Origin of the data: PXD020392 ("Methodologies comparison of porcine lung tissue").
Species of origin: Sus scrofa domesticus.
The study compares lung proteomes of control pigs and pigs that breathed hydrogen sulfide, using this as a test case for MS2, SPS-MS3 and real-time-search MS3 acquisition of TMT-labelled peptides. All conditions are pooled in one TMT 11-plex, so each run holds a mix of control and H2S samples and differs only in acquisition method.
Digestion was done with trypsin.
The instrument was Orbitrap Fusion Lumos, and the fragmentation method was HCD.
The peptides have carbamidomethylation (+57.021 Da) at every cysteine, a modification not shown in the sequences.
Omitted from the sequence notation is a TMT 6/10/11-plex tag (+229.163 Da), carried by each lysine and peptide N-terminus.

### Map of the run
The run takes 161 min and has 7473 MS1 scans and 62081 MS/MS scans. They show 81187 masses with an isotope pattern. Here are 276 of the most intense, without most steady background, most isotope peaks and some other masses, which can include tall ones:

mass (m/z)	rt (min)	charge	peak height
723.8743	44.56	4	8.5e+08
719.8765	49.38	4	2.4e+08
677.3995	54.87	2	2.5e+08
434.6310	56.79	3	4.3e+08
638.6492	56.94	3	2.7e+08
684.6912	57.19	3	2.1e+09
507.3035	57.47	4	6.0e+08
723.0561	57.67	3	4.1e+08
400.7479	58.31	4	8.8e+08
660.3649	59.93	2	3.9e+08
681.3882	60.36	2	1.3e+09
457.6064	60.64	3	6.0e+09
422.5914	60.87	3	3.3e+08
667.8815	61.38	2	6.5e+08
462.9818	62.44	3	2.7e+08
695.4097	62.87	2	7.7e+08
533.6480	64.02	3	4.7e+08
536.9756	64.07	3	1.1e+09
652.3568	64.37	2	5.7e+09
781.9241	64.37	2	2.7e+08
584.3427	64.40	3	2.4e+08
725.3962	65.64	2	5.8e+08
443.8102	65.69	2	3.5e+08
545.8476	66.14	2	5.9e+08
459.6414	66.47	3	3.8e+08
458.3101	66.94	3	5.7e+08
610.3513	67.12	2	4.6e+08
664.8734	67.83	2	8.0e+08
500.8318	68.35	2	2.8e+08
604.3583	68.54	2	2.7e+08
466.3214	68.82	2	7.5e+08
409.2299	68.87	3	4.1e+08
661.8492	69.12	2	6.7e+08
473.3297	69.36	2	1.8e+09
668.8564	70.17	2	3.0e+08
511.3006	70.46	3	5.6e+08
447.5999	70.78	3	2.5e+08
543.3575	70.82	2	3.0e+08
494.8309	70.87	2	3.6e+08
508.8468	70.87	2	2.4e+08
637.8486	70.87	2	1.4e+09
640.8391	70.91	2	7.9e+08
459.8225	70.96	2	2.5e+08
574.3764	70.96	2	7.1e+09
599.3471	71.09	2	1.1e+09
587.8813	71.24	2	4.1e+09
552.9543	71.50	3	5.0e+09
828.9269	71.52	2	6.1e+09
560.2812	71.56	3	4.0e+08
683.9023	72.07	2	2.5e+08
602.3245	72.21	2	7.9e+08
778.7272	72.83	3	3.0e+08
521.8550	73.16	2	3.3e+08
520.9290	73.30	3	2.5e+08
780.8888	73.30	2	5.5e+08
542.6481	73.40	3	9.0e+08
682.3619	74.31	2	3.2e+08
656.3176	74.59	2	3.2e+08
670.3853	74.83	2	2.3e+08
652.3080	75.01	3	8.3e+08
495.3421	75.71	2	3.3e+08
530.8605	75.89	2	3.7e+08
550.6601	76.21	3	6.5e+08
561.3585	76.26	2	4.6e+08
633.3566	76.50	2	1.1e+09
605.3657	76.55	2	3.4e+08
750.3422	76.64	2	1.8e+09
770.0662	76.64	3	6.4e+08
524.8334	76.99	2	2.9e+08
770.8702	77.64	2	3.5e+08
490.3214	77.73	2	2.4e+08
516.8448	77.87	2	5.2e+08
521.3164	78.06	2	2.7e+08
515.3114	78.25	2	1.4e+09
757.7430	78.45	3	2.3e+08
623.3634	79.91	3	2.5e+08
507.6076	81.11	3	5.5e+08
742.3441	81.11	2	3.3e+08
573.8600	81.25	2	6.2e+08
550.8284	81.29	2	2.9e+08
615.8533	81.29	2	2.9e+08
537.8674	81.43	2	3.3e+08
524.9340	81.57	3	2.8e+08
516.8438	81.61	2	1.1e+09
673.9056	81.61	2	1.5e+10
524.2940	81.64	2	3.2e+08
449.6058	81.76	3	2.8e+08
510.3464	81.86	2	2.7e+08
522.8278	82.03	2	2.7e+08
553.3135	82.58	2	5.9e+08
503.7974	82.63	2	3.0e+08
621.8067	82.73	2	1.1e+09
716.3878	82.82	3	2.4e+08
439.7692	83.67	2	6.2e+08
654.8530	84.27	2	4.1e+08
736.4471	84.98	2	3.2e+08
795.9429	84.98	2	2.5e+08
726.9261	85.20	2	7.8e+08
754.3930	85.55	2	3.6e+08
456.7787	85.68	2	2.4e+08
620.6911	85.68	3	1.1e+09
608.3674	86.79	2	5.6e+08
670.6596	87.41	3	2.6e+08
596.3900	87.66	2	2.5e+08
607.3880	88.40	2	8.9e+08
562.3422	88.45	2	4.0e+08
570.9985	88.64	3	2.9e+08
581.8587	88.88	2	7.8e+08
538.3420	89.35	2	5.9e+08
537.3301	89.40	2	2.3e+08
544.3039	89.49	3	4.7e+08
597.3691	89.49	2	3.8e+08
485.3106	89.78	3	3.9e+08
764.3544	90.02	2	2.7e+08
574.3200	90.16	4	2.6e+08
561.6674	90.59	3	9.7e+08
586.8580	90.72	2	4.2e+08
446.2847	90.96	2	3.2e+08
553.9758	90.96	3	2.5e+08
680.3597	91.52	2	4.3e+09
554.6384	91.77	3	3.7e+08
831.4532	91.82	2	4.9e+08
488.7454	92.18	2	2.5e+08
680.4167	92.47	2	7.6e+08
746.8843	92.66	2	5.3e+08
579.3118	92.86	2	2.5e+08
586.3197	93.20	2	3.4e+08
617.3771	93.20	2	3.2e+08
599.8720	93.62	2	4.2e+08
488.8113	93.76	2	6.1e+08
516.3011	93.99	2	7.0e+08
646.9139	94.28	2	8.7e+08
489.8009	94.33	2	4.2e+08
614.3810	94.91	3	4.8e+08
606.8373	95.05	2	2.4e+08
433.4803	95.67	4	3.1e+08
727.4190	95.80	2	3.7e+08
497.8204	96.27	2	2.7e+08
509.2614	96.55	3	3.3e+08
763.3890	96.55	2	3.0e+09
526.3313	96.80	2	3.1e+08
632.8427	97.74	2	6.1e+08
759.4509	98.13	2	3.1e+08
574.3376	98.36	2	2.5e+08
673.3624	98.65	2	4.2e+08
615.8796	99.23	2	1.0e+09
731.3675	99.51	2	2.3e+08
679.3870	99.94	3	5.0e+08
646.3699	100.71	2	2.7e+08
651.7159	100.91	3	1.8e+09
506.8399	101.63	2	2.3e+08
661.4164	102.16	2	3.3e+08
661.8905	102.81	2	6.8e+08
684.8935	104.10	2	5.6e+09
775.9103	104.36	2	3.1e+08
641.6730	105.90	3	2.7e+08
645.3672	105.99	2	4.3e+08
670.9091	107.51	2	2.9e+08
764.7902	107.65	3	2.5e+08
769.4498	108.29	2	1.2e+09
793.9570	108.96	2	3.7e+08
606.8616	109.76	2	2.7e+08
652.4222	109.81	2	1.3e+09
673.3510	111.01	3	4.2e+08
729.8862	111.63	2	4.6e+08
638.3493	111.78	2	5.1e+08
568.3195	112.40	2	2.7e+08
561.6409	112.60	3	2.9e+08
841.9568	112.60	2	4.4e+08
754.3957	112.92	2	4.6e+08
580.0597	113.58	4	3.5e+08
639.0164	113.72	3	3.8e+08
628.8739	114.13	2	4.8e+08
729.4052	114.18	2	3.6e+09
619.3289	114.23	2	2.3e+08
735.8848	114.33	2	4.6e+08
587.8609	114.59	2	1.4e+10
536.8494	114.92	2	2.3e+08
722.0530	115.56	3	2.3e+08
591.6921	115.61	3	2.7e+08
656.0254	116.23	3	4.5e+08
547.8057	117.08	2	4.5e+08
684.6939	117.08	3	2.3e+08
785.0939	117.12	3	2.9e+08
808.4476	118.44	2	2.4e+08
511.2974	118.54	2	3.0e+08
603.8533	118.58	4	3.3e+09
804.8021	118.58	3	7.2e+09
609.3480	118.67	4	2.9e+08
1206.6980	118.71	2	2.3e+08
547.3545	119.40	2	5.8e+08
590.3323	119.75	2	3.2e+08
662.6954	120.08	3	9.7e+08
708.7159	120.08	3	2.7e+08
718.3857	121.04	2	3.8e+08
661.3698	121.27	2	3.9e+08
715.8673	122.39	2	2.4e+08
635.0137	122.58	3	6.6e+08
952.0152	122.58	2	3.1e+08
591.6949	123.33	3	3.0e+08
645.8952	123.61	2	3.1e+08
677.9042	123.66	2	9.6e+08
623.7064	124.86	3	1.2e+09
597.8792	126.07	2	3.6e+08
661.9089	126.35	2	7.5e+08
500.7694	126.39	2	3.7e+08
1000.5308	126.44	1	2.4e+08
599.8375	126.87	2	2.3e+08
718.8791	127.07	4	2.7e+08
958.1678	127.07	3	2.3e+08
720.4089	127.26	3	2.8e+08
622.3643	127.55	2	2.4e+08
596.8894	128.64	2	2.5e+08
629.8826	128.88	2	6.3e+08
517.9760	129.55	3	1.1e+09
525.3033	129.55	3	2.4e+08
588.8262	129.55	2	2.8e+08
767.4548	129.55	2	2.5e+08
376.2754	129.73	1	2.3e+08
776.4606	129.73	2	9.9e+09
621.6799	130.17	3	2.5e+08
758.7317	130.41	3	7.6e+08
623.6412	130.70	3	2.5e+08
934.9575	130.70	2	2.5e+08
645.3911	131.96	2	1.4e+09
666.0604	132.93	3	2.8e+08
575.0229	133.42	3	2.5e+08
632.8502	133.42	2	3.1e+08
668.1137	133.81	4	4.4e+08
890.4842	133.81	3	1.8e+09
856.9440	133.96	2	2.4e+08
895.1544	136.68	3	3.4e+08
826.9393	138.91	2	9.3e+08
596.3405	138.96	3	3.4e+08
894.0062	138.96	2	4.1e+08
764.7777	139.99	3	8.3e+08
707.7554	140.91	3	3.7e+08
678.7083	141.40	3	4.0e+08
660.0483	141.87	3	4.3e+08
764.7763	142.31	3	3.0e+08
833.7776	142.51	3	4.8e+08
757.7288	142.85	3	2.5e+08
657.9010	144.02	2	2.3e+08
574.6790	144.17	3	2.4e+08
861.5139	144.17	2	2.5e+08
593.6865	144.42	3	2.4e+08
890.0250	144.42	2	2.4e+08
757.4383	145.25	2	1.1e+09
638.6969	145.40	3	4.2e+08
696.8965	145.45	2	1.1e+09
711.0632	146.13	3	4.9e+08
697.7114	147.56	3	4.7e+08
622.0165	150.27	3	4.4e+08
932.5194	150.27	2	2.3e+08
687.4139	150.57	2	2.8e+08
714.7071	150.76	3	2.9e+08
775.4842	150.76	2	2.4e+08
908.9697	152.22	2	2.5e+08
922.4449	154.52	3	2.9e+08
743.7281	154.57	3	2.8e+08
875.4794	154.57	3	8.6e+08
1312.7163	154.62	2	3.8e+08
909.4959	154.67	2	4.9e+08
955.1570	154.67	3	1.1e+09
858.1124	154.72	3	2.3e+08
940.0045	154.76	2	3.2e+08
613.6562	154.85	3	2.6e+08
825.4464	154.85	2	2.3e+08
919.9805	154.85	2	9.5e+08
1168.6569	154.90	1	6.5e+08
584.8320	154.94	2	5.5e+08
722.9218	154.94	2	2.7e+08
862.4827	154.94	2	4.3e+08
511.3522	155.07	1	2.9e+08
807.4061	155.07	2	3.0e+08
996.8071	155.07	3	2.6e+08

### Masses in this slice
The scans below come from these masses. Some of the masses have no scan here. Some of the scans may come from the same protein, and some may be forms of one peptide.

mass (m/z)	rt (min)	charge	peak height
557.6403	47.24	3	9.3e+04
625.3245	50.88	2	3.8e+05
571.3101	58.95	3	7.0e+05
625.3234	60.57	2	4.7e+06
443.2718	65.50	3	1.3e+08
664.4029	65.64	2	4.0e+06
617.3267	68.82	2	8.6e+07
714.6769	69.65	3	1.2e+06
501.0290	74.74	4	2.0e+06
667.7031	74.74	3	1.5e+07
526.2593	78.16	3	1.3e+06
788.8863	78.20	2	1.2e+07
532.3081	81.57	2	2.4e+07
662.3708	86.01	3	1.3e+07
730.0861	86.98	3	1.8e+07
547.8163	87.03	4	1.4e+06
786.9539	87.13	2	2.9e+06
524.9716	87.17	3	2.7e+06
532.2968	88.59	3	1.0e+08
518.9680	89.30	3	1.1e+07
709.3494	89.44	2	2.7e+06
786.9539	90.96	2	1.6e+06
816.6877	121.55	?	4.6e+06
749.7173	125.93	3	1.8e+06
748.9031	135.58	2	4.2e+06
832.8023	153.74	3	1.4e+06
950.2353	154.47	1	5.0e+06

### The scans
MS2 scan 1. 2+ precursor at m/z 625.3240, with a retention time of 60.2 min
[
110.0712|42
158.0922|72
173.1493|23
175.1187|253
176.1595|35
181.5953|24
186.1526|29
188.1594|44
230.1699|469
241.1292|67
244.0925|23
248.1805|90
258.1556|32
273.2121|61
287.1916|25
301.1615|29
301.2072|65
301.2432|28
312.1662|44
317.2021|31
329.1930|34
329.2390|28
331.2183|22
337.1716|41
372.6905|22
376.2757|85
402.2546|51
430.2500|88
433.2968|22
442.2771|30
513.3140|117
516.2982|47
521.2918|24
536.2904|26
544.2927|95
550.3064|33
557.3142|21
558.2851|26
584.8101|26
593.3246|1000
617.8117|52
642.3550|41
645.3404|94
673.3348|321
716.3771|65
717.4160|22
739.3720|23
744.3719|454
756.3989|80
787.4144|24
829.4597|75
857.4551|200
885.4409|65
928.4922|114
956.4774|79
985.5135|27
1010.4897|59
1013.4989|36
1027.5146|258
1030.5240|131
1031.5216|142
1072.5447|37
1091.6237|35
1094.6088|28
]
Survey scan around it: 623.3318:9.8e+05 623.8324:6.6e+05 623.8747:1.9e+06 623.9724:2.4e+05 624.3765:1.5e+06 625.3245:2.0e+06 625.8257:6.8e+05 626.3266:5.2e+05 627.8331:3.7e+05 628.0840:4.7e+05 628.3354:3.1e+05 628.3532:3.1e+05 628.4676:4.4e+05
Ion assignments:
y1: 175.1187
b1: 301.2072
b2: 430.2500
b3: 544.2927
b4: 673.3348
b5: 744.3719
b6: 857.4551
b7: 928.4922
y1-NH3: 158.0922
y2-CH4SO: 258.1556
y3-CH4SO: 329.1930
y4-CH4SO: 442.2771
y5-CH4SO: 513.3140
y6-CH4SO: 642.3550
y7-CH4SO: 756.3989
y8-CH4SO: 885.4409
a1: 273.2121
a2: 402.2546
a3: 516.2982
a4: 645.3404
a5: 716.3771
a6: 829.4597
prec-CH4SO++: 593.3246
whole tag: 230.1699
Best match: AENEALAM[+15.9949]R
Confidence: 99%
Competing matches: none close
From: B-cell receptor-associated protein (A0A480VNC1)

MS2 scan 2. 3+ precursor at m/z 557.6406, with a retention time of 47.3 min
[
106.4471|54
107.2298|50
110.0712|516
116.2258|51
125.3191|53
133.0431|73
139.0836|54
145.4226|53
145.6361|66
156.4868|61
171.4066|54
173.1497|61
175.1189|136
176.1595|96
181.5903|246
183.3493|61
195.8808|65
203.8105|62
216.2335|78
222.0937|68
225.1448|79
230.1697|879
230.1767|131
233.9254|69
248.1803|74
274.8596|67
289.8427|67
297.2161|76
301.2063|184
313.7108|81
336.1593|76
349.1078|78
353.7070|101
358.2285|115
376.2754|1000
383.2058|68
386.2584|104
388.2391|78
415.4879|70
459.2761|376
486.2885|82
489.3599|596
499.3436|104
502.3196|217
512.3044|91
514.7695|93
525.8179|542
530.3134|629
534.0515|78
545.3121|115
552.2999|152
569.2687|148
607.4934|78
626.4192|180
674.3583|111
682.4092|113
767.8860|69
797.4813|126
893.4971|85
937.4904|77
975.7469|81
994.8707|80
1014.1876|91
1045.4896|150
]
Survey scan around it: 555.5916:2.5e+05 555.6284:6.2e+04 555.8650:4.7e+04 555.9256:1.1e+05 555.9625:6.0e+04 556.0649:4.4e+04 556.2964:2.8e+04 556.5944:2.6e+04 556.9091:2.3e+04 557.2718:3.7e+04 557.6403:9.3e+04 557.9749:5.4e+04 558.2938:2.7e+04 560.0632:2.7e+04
Ion assignments:
y1: 376.2754
y2: 489.3599
y3: 626.4192
y3++: 313.7108
y5: 797.4813
b1: 301.2063
b2: 358.2285
b3: 459.2761
b4: 530.3134
b9: 1045.4896
b4-H2O: 512.3044
a4: 502.3196
H immonium: 110.0712
C(cam) immonium: 133.0431
whole tag: 230.1697
Best match: AGTAPSCGNHIK
Confidence: 95%
Competing matches: none close
From: Coronin (A0A8D0PFH0)

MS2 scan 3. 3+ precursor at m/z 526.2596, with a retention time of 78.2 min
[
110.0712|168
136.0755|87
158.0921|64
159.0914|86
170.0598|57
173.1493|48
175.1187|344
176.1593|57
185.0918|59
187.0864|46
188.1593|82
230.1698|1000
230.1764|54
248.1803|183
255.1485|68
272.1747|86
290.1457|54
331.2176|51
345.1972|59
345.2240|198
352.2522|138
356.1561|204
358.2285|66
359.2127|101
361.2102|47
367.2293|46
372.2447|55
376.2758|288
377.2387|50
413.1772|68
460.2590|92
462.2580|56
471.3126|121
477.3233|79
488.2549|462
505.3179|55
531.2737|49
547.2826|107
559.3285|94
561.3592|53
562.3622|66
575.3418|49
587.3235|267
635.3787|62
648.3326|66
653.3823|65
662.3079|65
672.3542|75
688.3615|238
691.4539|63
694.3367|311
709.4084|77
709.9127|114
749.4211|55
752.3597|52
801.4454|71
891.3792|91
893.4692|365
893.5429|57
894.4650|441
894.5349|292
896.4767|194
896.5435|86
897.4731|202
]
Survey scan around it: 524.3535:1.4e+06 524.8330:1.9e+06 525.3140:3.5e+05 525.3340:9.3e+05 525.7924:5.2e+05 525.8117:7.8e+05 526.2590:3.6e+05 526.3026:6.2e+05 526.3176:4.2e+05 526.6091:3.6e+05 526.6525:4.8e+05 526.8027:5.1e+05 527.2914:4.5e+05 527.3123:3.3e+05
Ion assignments:
y1: 175.1187
y3: 345.2240
y5: 547.2826
y6: 662.3079
y9: 891.3792
b1: 359.2127
b2: 488.2549
b3: 587.3235
y1-NH3: 158.0921
a1: 331.2176
a3: 559.3285
whole tag: 230.1698
Best match: EEVVGGDDSDGLR
Confidence: 99%
Competing matches: none close
From: C2H2-type domain-containing protein (A0A8D1UNM0)

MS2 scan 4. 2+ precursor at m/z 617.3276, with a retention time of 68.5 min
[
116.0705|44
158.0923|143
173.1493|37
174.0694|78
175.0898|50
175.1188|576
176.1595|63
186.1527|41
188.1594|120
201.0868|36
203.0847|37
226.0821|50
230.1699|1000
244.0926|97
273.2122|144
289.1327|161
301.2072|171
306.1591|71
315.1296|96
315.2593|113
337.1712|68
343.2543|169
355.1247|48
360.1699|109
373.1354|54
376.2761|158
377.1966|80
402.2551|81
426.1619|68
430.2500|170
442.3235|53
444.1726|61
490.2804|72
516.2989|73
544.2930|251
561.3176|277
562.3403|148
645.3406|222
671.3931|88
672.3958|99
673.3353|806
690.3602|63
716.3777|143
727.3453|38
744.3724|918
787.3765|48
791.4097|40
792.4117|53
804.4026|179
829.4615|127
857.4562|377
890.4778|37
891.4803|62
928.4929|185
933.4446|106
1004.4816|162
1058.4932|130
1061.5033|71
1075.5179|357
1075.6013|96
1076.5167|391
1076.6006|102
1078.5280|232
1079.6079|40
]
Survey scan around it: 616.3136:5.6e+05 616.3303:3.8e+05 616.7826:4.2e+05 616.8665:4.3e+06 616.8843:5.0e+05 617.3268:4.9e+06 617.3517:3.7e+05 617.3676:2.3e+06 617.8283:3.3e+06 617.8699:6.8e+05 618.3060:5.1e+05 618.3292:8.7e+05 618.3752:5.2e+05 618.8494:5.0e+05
Relative to scan 1, the neutral mass is about 15.99 Da lighter. Recurring here: that scan's b1, b2, b3, b4, b5, b6, b7 and y1.
Ion assignments:
y1: 175.1188
y2: 306.1591
y3: 377.1966
y4: 490.2804
y5: 561.3176
y6: 690.3602
y7: 804.4026
y8: 933.4446
b1: 301.2072
b2: 430.2500
b3: 544.2930
b4: 673.3353
b5: 744.3724
b6: 857.4562
b7: 928.4929
y1-NH3: 158.0923
y2-NH3: 289.1327
y3-NH3: 360.1699
y6-NH3++: 337.1712
y7-NH3: 787.3765
b5-NH3: 727.3453
a1: 273.2122
a2: 402.2551
a3: 516.2989
a4: 645.3406
a5: 716.3777
a6: 829.4615
internal AM-CO: 175.0898
internal EA: 201.0868
internal AM: 203.0847
internal EN-H2O: 226.0821
internal EN: 244.0926
internal NEA: 315.1296
internal ENE-H2O: 355.1247
internal ENE: 373.1354
internal ENEA: 444.1726
whole tag: 230.1699
Best match: AENEALAMR
Confidence: 99%
Competing matches: none close
From: B-cell receptor-associated protein (A0A480VNC1)

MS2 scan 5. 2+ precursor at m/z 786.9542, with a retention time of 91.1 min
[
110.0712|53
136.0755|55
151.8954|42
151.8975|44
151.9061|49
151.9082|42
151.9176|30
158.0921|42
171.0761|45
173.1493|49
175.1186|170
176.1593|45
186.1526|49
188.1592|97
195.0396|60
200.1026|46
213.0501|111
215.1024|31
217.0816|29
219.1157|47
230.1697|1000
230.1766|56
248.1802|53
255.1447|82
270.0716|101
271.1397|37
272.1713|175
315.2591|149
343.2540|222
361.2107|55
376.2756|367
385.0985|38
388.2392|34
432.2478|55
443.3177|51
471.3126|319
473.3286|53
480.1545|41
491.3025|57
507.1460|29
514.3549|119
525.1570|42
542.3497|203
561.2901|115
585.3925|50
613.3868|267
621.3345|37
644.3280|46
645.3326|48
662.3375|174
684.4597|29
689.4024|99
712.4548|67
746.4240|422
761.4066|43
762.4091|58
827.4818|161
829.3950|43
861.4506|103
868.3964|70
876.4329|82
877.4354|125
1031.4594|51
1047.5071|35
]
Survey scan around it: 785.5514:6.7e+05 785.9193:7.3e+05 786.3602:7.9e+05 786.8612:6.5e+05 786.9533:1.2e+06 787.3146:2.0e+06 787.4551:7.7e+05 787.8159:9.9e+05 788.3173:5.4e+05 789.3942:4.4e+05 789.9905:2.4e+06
Ion assignments:
y1: 376.2756
y2: 491.3025
y4: 689.4024
y5: 746.4240
y6: 861.4506
b1: 343.2540
b2: 471.3126
b3: 542.3497
b4: 613.3868
b5: 712.4548
b6: 827.4818
a1: 315.2591
a2: 443.3177
a3: 514.3549
a4: 585.3925
a5: 684.4597
internal QAA: 271.1397
whole tag: 230.1697
Best match: LQAAVDGPTDK
Confidence: 99%
Competing matches: none close
From: B-cell receptor-associated protein (A0A480VNC1)

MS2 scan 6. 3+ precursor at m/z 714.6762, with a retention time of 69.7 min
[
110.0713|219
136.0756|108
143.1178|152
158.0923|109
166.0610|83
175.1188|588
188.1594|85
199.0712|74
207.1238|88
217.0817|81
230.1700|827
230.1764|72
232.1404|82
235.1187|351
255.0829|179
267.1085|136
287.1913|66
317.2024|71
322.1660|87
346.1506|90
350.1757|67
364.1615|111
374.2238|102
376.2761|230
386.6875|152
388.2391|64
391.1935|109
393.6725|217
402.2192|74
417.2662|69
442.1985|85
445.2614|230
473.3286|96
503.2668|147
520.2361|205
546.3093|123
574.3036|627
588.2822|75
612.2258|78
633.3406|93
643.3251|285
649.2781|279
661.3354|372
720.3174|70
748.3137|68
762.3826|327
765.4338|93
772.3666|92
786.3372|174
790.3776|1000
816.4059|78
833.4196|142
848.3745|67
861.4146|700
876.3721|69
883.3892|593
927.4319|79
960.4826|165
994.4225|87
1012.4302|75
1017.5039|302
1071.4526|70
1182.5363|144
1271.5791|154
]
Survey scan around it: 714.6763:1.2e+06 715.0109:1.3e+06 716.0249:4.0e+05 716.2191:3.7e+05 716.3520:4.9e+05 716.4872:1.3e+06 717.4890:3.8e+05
Ion assignments:
y1: 175.1188
y3: 391.1935
y4: 520.2361
y5: 649.2781
y6: 786.3372
y6++: 393.6725
y7: 883.3892
y7++: 442.1985
y8: 1012.4302
y10: 1182.5363
b1: 287.1913
b2: 374.2238
b3: 445.2614
b4: 574.3036
b5: 661.3354
b6: 790.3776
b7: 861.4146
b8: 960.4826
b9: 1017.5039
y1-NH3: 158.0923
y8-H2O: 994.4225
b5-H2O: 643.3251
b6-H2O: 772.3666
a3: 417.2662
a4: 546.3093
a5: 633.3406
a6: 762.3826
a7: 833.4196
internal ES-H2O: 199.0712
internal PH-CO: 207.1238
internal ES: 217.0817
internal PH: 235.1187
internal HE: 267.1085
internal EPH-H2O: 346.1506
internal EPH: 364.1615
H immonium: 110.0713
whole tag: 230.1700
Best match: GSAESEAVGIEPHEETDR
Confidence: 99%
Competing matches: none close
From: DNA excision repair protein ERCC-5 (A0A480QC01)

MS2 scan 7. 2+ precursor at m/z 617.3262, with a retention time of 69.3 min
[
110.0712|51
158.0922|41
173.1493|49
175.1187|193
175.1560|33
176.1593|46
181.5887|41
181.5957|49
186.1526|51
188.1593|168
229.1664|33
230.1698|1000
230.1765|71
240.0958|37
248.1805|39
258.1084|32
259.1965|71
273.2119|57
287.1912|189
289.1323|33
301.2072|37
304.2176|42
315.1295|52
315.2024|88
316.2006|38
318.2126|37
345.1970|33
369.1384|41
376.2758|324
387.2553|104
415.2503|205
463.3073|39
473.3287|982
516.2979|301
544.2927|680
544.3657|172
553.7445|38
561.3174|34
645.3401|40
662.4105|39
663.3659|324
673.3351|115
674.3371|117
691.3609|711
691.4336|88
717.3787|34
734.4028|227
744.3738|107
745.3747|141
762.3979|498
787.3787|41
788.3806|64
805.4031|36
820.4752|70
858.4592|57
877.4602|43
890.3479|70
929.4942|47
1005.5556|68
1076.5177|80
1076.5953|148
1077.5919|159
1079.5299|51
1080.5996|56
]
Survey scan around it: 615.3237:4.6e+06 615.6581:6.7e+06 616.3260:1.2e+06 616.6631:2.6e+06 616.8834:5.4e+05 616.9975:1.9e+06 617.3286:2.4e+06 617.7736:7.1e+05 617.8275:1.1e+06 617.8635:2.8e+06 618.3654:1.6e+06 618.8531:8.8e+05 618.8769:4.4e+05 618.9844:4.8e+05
The same precursor as scan 4. The peaks in common include scan 4's b1, b3, b4, b5, y1 and y5.
Ion assignments:
y1: 175.1187
y5: 561.3174
b1: 301.2072
b3: 544.2927
b4: 673.3351
b5: 744.3738
y1-NH3: 158.0922
y2-NH3: 289.1323
y7-NH3: 787.3787
a1: 273.2119
a3: 516.2979
a4: 645.3401
whole tag: 230.1698
Best match: AENEALAMR
Confidence: 98%
Competing matches: none close
From: B-cell receptor-associated protein (A0A480VNC1)
Probable second peptide in the scan: GQEFAPK, 2+, precursor 617.86. Ions: y1 376.2758, b2 415.2503, y2 473.3287, y3 544.3657, b4 691.3609, y4 691.4336, b5 762.3979, y5 820.4752

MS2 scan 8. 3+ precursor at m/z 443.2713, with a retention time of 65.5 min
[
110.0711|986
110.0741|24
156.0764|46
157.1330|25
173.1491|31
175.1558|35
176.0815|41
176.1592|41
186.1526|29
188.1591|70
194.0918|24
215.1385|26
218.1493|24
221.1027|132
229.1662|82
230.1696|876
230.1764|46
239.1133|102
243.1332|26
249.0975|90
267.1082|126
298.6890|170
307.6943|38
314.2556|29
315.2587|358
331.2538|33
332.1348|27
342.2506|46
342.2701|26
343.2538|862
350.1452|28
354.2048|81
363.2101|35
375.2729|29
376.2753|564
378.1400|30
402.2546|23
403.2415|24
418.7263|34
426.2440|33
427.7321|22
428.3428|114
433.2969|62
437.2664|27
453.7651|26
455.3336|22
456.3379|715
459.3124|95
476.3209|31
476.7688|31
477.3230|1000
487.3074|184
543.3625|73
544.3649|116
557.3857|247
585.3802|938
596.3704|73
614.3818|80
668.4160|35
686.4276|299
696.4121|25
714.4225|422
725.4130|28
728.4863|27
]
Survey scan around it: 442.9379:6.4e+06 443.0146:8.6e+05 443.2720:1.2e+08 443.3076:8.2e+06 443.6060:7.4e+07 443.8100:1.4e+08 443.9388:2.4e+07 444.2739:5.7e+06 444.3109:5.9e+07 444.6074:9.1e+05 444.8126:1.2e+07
Ion assignments:
y1: 376.2753
y2: 477.3230
y3: 614.3818
y3++: 307.6943
b1: 343.2538
b2: 456.3379
b3: 585.3802
b4: 714.4225
b5++: 426.2440
b6++: 476.7688
y2-H2O: 459.3124
y3-H2O: 596.3704
y3-H2O++: 298.6890
y4-H2O: 725.4130
y4-H2O++: 363.2101
y5-H2O++: 427.7321
b4-H2O: 696.4121
a1: 315.2587
a2: 428.3428
a3: 557.3857
a4: 686.4276
prec-H2O+++: 437.2664
internal LE-CO: 215.1385
internal HT-H2O: 221.1027
internal HT: 239.1133
internal LE: 243.1332
internal EH-H2O: 249.0975
internal EH: 267.1082
H immonium: 110.0711
whole tag: 230.1696
Best match: LLEEHTK
Confidence: 99%
Competing matches: none close
From: B-cell receptor-associated protein (A0A480VNC1)

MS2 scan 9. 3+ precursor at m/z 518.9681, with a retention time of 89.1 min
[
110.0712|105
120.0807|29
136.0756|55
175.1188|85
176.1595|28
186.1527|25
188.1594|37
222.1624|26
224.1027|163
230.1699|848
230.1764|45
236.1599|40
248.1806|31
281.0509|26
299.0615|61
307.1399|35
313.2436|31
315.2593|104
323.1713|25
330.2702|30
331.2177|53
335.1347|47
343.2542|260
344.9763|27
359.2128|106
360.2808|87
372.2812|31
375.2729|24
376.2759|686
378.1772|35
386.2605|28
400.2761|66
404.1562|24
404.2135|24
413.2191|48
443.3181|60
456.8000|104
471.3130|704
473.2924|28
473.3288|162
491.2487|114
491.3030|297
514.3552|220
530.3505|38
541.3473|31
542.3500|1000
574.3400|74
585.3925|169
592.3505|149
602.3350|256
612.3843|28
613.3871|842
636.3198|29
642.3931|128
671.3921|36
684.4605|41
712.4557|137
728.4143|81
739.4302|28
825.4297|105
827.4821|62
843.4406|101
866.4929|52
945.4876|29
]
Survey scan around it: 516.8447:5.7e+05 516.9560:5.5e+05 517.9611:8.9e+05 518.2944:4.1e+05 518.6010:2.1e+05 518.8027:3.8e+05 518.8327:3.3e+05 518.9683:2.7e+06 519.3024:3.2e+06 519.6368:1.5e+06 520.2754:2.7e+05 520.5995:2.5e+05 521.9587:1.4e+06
Ion assignments:
y1: 376.2759
y2: 491.3030
y3: 574.3400
y4: 671.3921
y5: 728.4143
y6: 843.4406
b1: 343.2542
b2: 471.3130
b3: 542.3500
b4: 613.3871
b5: 712.4557
b6: 827.4821
y2-H2O: 473.2924
y6-H2O: 825.4297
y6-H2O++: 413.2191
b7-H2O: 866.4929
a1: 315.2593
a2: 443.3181
a3: 514.3552
a4: 585.3925
a5: 684.4605
whole tag: 230.1699
Best match: LQAAVDGPT[-18.0106]DK
Confidence: 50%
Competing matches: LQAAVD[-18.0106]GPTDK - 5%
From: B-cell receptor-associated protein (A0A480VNC1), if the peptide is right

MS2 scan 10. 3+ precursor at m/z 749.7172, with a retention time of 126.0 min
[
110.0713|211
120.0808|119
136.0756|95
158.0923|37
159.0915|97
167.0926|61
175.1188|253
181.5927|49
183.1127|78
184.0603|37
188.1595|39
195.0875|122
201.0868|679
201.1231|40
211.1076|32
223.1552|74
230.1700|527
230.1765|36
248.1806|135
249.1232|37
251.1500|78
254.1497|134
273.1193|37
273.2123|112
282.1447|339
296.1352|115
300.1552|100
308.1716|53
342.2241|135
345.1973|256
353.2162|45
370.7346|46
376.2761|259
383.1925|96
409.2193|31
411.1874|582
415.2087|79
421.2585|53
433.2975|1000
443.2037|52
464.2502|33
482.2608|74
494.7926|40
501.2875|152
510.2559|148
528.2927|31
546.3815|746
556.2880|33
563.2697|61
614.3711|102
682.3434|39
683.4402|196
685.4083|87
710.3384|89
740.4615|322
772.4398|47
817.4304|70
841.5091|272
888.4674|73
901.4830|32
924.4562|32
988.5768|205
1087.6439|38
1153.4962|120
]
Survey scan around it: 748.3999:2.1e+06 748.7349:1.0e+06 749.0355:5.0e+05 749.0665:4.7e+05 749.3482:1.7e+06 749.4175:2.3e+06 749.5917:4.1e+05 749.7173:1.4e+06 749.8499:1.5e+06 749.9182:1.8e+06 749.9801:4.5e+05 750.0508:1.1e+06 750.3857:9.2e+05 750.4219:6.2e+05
Ion assignments:
y1: 175.1188
y7: 817.4304
y7++: 409.2193
y8: 888.4674
b3: 501.2875
b4: 614.3711
b5: 685.4083
b6: 772.4398
b7: 901.4830
y1-NH3: 158.0923
a1: 273.2123
H immonium: 110.0713
Y immonium: 136.0756
W immonium: 159.0915
whole tag: 230.1700
Best match: AAEIASETGNWAASYHLAR
Confidence: 90%
Competing matches: none close
From: Intraflagellar transport protein 140 homolog (IFT140, A0A4X1W096)

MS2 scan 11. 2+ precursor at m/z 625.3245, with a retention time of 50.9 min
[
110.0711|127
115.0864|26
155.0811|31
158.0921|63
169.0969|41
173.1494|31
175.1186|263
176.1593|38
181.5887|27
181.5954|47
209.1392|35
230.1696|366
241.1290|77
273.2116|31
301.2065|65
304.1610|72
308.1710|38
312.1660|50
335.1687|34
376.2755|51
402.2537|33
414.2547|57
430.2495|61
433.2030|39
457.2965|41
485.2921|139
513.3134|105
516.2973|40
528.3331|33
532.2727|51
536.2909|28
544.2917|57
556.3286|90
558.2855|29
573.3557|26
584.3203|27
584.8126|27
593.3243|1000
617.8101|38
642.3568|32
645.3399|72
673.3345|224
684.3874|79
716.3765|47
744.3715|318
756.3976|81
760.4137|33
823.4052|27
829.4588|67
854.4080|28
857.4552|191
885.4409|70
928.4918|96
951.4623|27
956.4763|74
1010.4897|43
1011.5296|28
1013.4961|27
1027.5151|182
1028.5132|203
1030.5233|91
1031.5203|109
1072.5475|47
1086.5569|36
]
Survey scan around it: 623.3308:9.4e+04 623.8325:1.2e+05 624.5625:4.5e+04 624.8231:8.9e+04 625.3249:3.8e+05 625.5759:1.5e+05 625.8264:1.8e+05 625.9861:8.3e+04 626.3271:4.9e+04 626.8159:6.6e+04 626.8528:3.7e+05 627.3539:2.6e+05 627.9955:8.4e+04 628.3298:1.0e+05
Same precursor as scan 1, but 9 min earlier. Recurring here: scan 1's b1, b2, b3, b4, b5, b6, b7 and y1.
Ion assignments:
y1: 175.1186
b1: 301.2065
b2: 430.2495
b3: 544.2917
b4: 673.3345
b5: 744.3715
b6: 857.4552
b7: 928.4918
y1-NH3: 158.0921
y5-CH4SO: 513.3134
y6-CH4SO: 642.3568
y7-CH4SO: 756.3976
y8-CH4SO: 885.4409
b8-CH4SO: 1011.5296
a1: 273.2116
a2: 402.2537
a3: 516.2973
a4: 645.3399
a5: 716.3765
a6: 829.4588
prec-CH4SO++: 593.3243
whole tag: 230.1696
Best match: AENEALAM[+15.9949]R
Confidence: 99%
Competing matches: none close
From: B-cell receptor-associated protein (A0A480VNC1)

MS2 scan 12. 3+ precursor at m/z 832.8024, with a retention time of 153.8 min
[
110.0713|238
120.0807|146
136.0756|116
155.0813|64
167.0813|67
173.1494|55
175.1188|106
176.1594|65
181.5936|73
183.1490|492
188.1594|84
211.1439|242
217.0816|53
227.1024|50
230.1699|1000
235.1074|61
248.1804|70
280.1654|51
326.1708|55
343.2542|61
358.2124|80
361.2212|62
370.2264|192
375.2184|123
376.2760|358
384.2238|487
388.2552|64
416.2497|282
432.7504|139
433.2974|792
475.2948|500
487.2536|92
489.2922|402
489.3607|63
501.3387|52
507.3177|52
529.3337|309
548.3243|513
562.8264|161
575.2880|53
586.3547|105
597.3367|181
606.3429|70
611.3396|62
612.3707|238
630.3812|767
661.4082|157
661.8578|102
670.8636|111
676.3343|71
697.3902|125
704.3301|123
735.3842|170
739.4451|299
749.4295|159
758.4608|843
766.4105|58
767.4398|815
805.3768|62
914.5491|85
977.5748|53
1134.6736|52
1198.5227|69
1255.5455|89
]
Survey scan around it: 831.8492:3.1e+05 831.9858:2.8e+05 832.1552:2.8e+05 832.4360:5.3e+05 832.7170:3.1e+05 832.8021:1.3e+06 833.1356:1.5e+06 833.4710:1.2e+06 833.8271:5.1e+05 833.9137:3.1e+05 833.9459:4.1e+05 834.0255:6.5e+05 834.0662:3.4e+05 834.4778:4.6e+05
Ion assignments:
y1: 376.2760
y2: 433.2974
y3: 548.3243
y4: 661.4082
y5: 758.4608
y7: 914.5491
b1: 416.2497
b2: 529.3337
b3: 630.3812
b4: 767.4398
b4++: 384.2238
b5++: 432.7504
b6: 977.5748
b6++: 489.2922
b7++: 562.8264
b8++: 606.3429
b9++: 670.8636
b10++: 735.3842
b3-H2O: 612.3707
b4-H2O: 749.4295
b4-H2O++: 375.2184
b8-H2O++: 597.3367
b9-H2O++: 661.8578
a1: 388.2552
a2: 501.3387
a4: 739.4451
internal PL-CO: 183.1490
internal PL: 211.1439
internal SE: 217.0816
internal FS: 235.1074
internal PID: 326.1708
internal PLF: 358.2124
H immonium: 110.0713
F immonium: 120.0807
whole tag: 230.1699
Best match: WITHPLFSEELGVPIDGK
Confidence: 99%
Competing matches: none close
From: tRNA pseudouridine synthase Pus10 (PUS10, A0A8D1SBQ6)

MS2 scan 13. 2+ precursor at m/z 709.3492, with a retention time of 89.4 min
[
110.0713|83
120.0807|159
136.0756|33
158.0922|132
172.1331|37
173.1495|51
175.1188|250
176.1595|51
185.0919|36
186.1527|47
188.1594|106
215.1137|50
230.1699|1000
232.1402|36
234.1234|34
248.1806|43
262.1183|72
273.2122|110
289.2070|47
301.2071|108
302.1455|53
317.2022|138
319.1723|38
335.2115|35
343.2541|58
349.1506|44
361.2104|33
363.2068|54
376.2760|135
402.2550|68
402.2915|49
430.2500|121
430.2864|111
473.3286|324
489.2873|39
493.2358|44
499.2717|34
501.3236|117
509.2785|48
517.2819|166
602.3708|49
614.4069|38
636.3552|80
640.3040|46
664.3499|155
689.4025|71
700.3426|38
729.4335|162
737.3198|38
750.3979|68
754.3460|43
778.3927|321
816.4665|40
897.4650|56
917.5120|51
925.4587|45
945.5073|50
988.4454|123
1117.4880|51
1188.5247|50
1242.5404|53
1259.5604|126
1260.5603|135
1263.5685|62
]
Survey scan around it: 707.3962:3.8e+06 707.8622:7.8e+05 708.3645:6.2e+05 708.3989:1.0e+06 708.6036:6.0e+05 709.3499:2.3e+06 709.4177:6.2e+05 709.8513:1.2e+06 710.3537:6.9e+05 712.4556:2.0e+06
Ion assignments:
y1: 175.1188
y2: 232.1402
y3: 319.1723
y5: 493.2358
y6: 640.3040
y7: 754.3460
y9: 988.4454
y10: 1117.4880
b1: 301.2071
b2: 430.2500
b3: 517.2819
b4: 664.3499
b5: 778.3927
b6: 925.4587
y1-NH3: 158.0922
y2-NH3: 215.1137
y3-NH3: 302.1455
y7-NH3: 737.3198
b3-H2O: 499.2717
a1: 273.2122
a2: 402.2550
a3: 489.2873
a4: 636.3552
a5: 750.3979
a6: 897.4650
prec-H2O++: 700.3426
internal SFN: 349.1506
F immonium: 120.0807
whole tag: 230.1699
Best match: AESFNFSSSGR
Confidence: 99%
Competing matches: none close
From: tRNA pseudouridine synthase Pus10 (PUS10, A0A8D1SBQ6)

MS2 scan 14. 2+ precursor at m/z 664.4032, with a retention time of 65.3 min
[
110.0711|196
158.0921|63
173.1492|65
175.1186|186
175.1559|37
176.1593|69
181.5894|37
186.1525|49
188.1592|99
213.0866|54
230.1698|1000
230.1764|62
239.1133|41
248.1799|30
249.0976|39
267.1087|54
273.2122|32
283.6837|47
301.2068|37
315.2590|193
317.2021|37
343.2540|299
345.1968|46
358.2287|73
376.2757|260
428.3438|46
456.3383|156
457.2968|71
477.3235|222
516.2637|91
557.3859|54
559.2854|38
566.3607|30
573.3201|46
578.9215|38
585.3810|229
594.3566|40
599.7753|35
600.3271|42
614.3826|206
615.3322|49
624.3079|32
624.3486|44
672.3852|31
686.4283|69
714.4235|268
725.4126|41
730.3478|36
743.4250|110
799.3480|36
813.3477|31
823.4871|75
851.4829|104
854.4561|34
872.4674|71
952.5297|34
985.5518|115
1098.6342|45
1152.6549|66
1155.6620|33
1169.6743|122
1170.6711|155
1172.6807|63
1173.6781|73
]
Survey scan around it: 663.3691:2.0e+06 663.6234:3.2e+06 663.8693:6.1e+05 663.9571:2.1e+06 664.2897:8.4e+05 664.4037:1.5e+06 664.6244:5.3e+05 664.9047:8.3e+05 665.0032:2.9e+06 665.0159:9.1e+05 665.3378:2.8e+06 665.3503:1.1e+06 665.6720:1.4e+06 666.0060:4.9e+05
Same neutral mass as scan 8, in a different charge state and at about the same time. The peaks in common include that scan's b1, b2, b3, b4, y1, y2 and y3.
Ion assignments:
y1: 376.2757
y2: 477.3235
y3: 614.3826
y4: 743.4250
y5: 872.4674
y6: 985.5518
b1: 343.2540
b2: 456.3383
b3: 585.3810
b4: 714.4235
b5: 851.4829
b6: 952.5297
y4-H2O: 725.4126
y5-H2O: 854.4561
a1: 315.2590
a2: 428.3438
a3: 557.3859
a4: 686.4283
a5: 823.4871
internal HT: 239.1133
internal EH-H2O: 249.0976
internal EH: 267.1087
H immonium: 110.0711
whole tag: 230.1698
Best match: LLEEHTK
Confidence: 99%
Competing matches: none close
From: B-cell receptor-associated protein (A0A480VNC1)

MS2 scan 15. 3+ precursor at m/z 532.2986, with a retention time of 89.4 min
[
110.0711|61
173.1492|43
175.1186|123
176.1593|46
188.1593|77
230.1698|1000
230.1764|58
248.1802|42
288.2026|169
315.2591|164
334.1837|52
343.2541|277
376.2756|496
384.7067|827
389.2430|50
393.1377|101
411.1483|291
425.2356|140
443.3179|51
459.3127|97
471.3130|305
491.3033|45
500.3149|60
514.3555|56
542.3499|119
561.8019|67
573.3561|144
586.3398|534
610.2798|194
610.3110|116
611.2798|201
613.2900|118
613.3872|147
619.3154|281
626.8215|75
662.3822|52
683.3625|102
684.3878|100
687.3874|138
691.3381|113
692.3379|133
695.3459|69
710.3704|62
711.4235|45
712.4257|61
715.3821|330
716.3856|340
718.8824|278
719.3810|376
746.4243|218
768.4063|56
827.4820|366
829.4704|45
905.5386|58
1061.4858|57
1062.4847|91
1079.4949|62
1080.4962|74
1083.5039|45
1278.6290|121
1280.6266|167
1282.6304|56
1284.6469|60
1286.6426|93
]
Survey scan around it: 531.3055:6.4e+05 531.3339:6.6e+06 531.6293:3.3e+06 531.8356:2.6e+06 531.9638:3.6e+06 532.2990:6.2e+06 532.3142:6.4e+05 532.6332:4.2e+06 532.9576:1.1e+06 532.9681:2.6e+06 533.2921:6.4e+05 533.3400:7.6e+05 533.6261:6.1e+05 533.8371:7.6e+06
Ion assignments: nothing assigned
Best match: unassigned

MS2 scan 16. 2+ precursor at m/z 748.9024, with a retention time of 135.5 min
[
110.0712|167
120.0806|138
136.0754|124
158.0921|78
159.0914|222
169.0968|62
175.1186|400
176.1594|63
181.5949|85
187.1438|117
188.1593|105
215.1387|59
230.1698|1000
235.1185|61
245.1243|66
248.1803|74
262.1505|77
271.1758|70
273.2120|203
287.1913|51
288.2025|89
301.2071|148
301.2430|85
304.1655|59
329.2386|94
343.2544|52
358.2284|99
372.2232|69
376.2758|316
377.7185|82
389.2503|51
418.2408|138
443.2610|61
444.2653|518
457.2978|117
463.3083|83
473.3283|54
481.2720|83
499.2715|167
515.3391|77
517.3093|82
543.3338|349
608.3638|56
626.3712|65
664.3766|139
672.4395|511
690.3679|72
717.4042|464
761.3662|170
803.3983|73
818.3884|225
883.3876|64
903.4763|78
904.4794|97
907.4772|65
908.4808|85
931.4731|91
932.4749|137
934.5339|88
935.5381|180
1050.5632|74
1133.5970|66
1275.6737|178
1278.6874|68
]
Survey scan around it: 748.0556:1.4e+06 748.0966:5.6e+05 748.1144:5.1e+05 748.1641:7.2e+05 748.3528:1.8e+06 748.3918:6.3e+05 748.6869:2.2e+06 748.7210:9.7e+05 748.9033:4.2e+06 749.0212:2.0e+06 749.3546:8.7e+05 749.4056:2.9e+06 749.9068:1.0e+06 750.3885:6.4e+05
Ion assignments: nothing assigned
Best match: unidentified
Several fragments fit a peptide of similar m/z: VDVM[+15.9949]QQCDDGWFVGVSR, 3+, precursor 748.35. Ions: y1 175.1186, y2 262.1505, y4 418.2408, b2 444.2653, y5 517.3093, b3 543.3338, y6 664.3766, b4 690.3679, y8 907.4772

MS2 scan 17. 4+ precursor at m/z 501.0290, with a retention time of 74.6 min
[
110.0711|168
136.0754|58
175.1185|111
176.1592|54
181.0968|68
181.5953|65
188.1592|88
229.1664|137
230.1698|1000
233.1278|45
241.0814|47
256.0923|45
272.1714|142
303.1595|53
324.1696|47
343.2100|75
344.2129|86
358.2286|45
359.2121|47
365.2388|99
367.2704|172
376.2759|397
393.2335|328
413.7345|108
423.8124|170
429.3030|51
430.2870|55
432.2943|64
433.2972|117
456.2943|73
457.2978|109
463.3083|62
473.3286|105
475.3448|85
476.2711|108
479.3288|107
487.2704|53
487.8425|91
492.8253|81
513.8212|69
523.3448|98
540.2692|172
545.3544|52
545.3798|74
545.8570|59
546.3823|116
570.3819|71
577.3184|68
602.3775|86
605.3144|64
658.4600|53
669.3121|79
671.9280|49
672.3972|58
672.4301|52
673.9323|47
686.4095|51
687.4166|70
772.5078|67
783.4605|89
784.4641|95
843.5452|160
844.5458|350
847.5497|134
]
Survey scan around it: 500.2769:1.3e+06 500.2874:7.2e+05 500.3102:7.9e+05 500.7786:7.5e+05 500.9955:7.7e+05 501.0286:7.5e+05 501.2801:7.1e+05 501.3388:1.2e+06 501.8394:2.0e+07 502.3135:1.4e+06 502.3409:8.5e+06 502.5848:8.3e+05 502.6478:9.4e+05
Ion assignments:
y1: 376.2759
y2++: 367.2704
y3++: 423.8124
y4++: 487.8425
y5++: 545.3544
y6++: 602.3775
b1: 393.2335
b2: 540.2692
b3: 669.3121
y4-NH3++: 479.3288
b2-CH4SO: 476.2711
b3-CH4SO: 605.3144
a1: 365.2388
Y immonium: 136.0754
whole tag: 230.1698
y5++ iso1: 545.8570
Best match: YM[+15.9949]EENDQLKK
Confidence: 99%
Competing matches: none close
From: B-cell receptor-associated protein (A0A480VNC1)

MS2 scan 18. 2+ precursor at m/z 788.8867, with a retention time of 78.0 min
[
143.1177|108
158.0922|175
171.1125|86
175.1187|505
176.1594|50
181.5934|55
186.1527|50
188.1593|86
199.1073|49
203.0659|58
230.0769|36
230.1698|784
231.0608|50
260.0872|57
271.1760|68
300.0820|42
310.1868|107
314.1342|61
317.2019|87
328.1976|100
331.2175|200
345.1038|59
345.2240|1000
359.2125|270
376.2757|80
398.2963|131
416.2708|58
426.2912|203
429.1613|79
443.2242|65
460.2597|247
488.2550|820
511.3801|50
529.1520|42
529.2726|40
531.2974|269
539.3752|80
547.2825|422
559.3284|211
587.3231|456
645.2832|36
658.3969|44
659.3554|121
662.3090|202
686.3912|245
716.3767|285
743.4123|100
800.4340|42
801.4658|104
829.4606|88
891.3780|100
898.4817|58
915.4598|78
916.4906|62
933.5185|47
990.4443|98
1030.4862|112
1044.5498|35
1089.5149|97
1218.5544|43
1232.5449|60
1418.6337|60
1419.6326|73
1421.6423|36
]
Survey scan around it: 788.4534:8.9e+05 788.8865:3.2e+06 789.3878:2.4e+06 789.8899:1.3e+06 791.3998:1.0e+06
The same neutral mass as scan 3, at another charge and at about the same time. Recurring here: scan 3's b1, b2, b3, y1, y3, y5, y6 and y9.
Ion assignments:
y1: 175.1187
y3: 345.2240
y5: 547.2825
y6: 662.3090
y9: 891.3780
y10: 990.4443
y11: 1089.5149
y12: 1218.5544
b1: 359.2125
b2: 488.2550
b3: 587.3231
b4: 686.3912
b5: 743.4123
b6: 800.4340
b7: 915.4598
b8: 1030.4862
b10: 1232.5449
y1-NH3: 158.0922
y2-NH3: 271.1760
y3-NH3: 328.1976
y4-NH3: 443.2242
y5-H2O: 529.2726
y6-NH3: 645.2832
a1: 331.2175
a3: 559.3284
a4: 658.3969
internal GL-CO: 143.1177
internal GL: 171.1125
internal DS: 203.0659
internal GGD: 230.0769
internal DD: 231.0608
internal SDG: 260.0872
internal GGDD: 345.1038
whole tag: 230.1698
Best match: EEVVGGDDSDGLR
Confidence: 99%
Competing matches: none close
From: C2H2-type domain-containing protein (A0A8D1UNM0)

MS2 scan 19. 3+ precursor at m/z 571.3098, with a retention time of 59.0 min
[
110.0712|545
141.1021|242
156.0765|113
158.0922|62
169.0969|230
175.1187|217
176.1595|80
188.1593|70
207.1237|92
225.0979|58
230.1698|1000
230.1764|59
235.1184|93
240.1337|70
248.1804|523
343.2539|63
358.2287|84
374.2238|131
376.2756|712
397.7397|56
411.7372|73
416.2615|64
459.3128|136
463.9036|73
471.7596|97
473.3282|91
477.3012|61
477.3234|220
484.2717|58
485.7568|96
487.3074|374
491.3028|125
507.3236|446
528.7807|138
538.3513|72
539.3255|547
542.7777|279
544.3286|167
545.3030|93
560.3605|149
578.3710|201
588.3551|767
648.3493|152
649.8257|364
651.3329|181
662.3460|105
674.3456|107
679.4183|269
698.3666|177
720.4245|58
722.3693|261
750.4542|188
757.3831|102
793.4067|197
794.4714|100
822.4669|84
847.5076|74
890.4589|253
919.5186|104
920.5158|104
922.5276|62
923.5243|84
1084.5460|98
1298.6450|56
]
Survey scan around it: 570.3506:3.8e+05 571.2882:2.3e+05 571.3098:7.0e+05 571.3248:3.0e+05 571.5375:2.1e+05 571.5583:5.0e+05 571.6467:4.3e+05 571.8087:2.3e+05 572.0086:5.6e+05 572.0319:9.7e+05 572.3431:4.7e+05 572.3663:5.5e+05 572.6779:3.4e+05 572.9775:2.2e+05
Ion assignments:
y1: 376.2756
y2: 491.3028
y3: 651.3329
y4: 722.3693
y5: 793.4067
y6: 890.4589
b2: 374.2238
b3: 487.3074
b4: 588.3551
b6: 822.4669
b6++: 411.7372
b7: 919.5186
a3: 459.3128
a4: 560.3605
a6: 794.4714
internal PAA: 240.1337
H immonium: 110.0712
whole tag: 230.1698
b7 iso1: 920.5158
Best match: GSLTPHPAACDK
Confidence: 99%
Competing matches: none close
From: Peregrin isoform X5 (A0A480Y4Q2)

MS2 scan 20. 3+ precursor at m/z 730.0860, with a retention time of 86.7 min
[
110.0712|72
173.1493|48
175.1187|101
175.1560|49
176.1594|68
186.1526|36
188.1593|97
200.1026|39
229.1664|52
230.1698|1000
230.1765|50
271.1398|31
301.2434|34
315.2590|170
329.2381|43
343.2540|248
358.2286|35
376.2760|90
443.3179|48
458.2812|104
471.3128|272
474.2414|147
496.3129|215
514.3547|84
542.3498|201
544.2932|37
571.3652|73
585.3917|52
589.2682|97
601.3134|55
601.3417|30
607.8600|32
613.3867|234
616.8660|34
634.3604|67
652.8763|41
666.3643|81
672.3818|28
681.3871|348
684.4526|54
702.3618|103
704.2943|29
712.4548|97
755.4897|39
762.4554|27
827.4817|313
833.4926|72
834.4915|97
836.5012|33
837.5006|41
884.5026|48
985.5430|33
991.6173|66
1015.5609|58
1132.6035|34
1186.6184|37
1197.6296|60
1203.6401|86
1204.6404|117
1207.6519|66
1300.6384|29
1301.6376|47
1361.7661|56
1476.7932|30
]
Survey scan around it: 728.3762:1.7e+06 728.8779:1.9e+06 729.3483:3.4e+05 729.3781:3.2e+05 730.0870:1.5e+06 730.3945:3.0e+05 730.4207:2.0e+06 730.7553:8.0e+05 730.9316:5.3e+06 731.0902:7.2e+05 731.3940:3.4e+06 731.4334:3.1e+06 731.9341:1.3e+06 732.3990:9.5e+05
Relative to scan 5, the neutral mass is about 615.34 Da heavier. The peaks in common include scan 5's b1, b2, b3, b4, b5 and b6. Shifted by that mass: scan 5's y1 to 991.6173 (y4 here), y5 to 1361.7661 (y8 here), y6 to 1476.7932 (y9 here).
Ion assignments:
y3: 634.3604
y4: 991.6173
y4++: 496.3129
y7++: 652.8763
y8: 1361.7661
y8++: 681.3871
y9: 1476.7932
b1: 343.2540
b2: 471.3128
b3: 542.3498
b4: 613.3867
b5: 712.4548
b6: 827.4817
b7: 884.5026
b10: 1197.6296
y8-H2O++: 672.3818
a1: 315.2590
a2: 443.3179
a3: 514.3547
a4: 585.3917
internal QA: 200.1026
internal QAA: 271.1398
whole tag: 230.1698
Best match: LQAAVDGPTDKKEE
Confidence: 99%
Competing matches: none close
From: B-cell receptor-associated protein (A0A480VNC1)

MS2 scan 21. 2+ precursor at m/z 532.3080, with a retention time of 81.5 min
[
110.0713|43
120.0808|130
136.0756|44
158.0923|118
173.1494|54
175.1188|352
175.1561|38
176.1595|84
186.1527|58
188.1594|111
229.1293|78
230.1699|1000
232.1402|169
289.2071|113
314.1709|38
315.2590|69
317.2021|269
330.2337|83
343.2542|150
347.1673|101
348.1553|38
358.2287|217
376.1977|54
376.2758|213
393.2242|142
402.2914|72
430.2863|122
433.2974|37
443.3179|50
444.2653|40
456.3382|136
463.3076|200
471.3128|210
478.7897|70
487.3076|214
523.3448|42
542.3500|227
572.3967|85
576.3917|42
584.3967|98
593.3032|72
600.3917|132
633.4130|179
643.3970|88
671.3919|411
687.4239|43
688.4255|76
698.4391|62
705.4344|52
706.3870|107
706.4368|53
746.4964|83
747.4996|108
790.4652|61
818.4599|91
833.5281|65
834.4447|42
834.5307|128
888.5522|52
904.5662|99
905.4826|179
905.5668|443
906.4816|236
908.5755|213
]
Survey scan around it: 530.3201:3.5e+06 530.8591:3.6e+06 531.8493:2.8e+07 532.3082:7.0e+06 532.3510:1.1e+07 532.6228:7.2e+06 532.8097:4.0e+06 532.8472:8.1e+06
Ion assignments:
y1: 175.1188
y3: 393.2242
y5: 593.3032
y6: 706.3870
b1: 358.2287
b2: 471.3128
b3: 542.3500
b4: 671.3919
b5: 818.4599
y1-NH3: 158.0923
y2-NH3: 229.1293
y3-NH3: 376.1977
a1: 330.2337
a2: 443.3179
a4: 643.3970
a5: 790.4652
internal LAE: 314.1709
internal AEF: 348.1553
F immonium: 120.0808
whole tag: 230.1699
Best match: QLAEFAR
Confidence: 99%
Competing matches: none close
From: C2H2-type domain-containing protein (A0A8D1UNM0)

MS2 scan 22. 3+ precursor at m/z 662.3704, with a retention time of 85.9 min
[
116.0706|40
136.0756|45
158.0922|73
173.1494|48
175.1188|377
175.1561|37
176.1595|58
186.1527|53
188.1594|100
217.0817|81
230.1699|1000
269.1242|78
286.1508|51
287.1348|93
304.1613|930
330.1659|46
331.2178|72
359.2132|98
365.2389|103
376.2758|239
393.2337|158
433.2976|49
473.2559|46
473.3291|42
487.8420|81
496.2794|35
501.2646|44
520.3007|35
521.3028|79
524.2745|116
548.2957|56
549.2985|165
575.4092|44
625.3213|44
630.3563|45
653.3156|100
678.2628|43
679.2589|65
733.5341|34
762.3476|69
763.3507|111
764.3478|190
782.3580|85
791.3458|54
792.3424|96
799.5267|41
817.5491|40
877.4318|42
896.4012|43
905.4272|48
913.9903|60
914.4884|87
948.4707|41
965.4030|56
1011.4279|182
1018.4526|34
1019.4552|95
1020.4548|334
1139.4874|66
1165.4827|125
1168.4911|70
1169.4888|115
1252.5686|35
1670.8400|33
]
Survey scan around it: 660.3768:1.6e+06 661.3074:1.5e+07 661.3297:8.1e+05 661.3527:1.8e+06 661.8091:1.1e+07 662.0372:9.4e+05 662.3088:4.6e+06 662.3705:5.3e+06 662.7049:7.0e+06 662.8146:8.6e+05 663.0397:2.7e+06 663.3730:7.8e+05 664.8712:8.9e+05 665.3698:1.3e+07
Against scan 17, this peptide measures about 16.00 Da lighter. Recurring here: that scan's b1, y1 and y4++. Moved by the same mass: scan 17's b2 to 524.2745, b3 to 653.3156.
Ion assignments:
y1: 376.2758
y2: 733.5341
y4++: 487.8420
b1: 393.2337
b2: 524.2745
b3: 653.3156
b4: 782.3580
b5: 896.4012
b6: 1011.4279
b7: 1139.4874
b8: 1252.5686
b4-H2O: 764.3478
a1: 365.2389
a2: 496.2794
a3: 625.3213
Y immonium: 136.0756
whole tag: 230.1699
Best match: YMEENDQLKK
Confidence: 99%
Competing matches: none close
From: B-cell receptor-associated protein (A0A480VNC1)

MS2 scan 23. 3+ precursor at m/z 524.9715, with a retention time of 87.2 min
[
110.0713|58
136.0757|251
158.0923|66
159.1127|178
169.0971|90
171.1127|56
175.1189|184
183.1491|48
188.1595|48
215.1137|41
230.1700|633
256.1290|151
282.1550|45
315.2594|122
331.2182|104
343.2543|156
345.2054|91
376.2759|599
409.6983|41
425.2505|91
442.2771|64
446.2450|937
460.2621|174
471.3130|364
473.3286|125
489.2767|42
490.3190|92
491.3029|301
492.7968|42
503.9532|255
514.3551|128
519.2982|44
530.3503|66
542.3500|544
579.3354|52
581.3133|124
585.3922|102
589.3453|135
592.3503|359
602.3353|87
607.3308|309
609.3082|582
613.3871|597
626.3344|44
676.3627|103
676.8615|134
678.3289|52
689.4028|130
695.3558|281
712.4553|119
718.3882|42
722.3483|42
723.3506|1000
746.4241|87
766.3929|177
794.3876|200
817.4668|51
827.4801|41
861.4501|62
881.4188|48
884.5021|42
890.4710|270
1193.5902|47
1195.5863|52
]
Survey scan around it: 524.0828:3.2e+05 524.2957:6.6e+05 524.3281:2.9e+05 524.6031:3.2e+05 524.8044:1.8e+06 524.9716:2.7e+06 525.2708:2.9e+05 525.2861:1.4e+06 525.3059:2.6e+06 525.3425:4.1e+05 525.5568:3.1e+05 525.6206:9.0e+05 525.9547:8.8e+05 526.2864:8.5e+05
Same neutral mass as scan 5, at another charge, but 4 min earlier. The peaks in common include scan 5's b4, b5, b6, y1, y2, y4, y5 and y6.
Ion assignments:
y1: 376.2759
y2: 491.3029
y3: 592.3503
y4: 689.4028
y4++: 345.2054
y5: 746.4241
y6: 861.4501
b1: 343.2543
b2: 471.3130
b3: 542.3500
b4: 613.3871
b5: 712.4553
b6: 827.4801
b7: 884.5021
a1: 315.2594
a3: 514.3551
a4: 585.3922
prec-NH3+++: 519.2982
internal GPT: 256.1290
whole tag: 230.1700
Best match: LQAAVDGPTDK
Confidence: 99%
Competing matches: none close
From: B-cell receptor-associated protein (A0A480VNC1)
Probable second peptide in the scan: TEFPLGR, 2+, precursor 524.80. Ions: y1 175.1189, y4 442.2771, b2 460.2621, y5 589.3453, b3 607.3308, y6 718.3882, b5 817.4668

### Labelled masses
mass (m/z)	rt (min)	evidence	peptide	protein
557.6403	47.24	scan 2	AGTAPSCGNHIK	Coronin (A0A8D0PFH0)
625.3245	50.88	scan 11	AENEALAM[+15.9949]R	B-cell receptor-associated protein (A0A480VNC1)
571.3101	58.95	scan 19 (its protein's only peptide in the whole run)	GSLTPHPAACDK	Peregrin isoform X5 (A0A480Y4Q2) (rests on one peptide)
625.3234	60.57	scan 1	AENEALAM[+15.9949]R	B-cell receptor-associated protein (A0A480VNC1)
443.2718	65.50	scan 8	LLEEHTK	B-cell receptor-associated protein (A0A480VNC1)
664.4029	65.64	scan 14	LLEEHTK	B-cell receptor-associated protein (A0A480VNC1)
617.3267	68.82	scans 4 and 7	AENEALAMR	B-cell receptor-associated protein (A0A480VNC1)
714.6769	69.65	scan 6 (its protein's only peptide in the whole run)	GSAESEAVGIEPHEETDR	DNA excision repair protein ERCC-5 (A0A480QC01) (rests on one peptide)
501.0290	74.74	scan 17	YM[+15.9949]EENDQLKK	B-cell receptor-associated protein (A0A480VNC1)
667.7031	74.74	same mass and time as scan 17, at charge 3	YM[+15.9949]EENDQLKK	B-cell receptor-associated protein (A0A480VNC1)
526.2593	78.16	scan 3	EEVVGGDDSDGLR	C2H2-type domain-containing protein (A0A8D1UNM0)
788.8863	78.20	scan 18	EEVVGGDDSDGLR	C2H2-type domain-containing protein (A0A8D1UNM0)
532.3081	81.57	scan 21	QLAEFAR	C2H2-type domain-containing protein (A0A8D1UNM0)
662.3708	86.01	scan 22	YMEENDQLKK	B-cell receptor-associated protein (A0A480VNC1)
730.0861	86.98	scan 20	LQAAVDGPTDKKEE	B-cell receptor-associated protein (A0A480VNC1)
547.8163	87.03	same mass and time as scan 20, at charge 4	LQAAVDGPTDKKEE	B-cell receptor-associated protein (A0A480VNC1)
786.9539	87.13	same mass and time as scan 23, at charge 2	LQAAVDGPTDK	B-cell receptor-associated protein (A0A480VNC1)
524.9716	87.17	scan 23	LQAAVDGPTDK	B-cell receptor-associated protein (A0A480VNC1)
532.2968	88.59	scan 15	not assigned	-
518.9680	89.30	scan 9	LQAAVDGPT[-18.0106]DK (only a guess)	B-cell receptor-associated protein (A0A480VNC1), if the peptide is right
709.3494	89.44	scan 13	AESFNFSSSGR	PUS10
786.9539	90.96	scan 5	LQAAVDGPTDK	B-cell receptor-associated protein (A0A480VNC1)
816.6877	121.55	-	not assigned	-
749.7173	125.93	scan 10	AAEIASETGNWAASYHLAR	IFT140
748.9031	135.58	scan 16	not assigned	-
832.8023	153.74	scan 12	WITHPLFSEELGVPIDGK	PUS10
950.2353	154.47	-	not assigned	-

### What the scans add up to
- Scans 1, 4, 5, 7, 8, 11, 14, 17, 20, 22 and 23: 5 peptides of B-cell receptor-associated protein (A0A480VNC1). These scans cover residues 235-244, 290-298 and 311-331 of its 331 residues. Scan 9 may belong here too.
- Scans 3, 18 and 21: 2 peptides of C2H2-type domain-containing protein (A0A8D1UNM0). These scans cover residues 109-121 and 272-278 of its 411 residues.
- Scans 12 and 13: 2 peptides of tRNA pseudouridine synthase Pus10 (PUS10, A0A8D1SBQ6). These scans cover residues 191-208 and 335-345 of its 532 residues.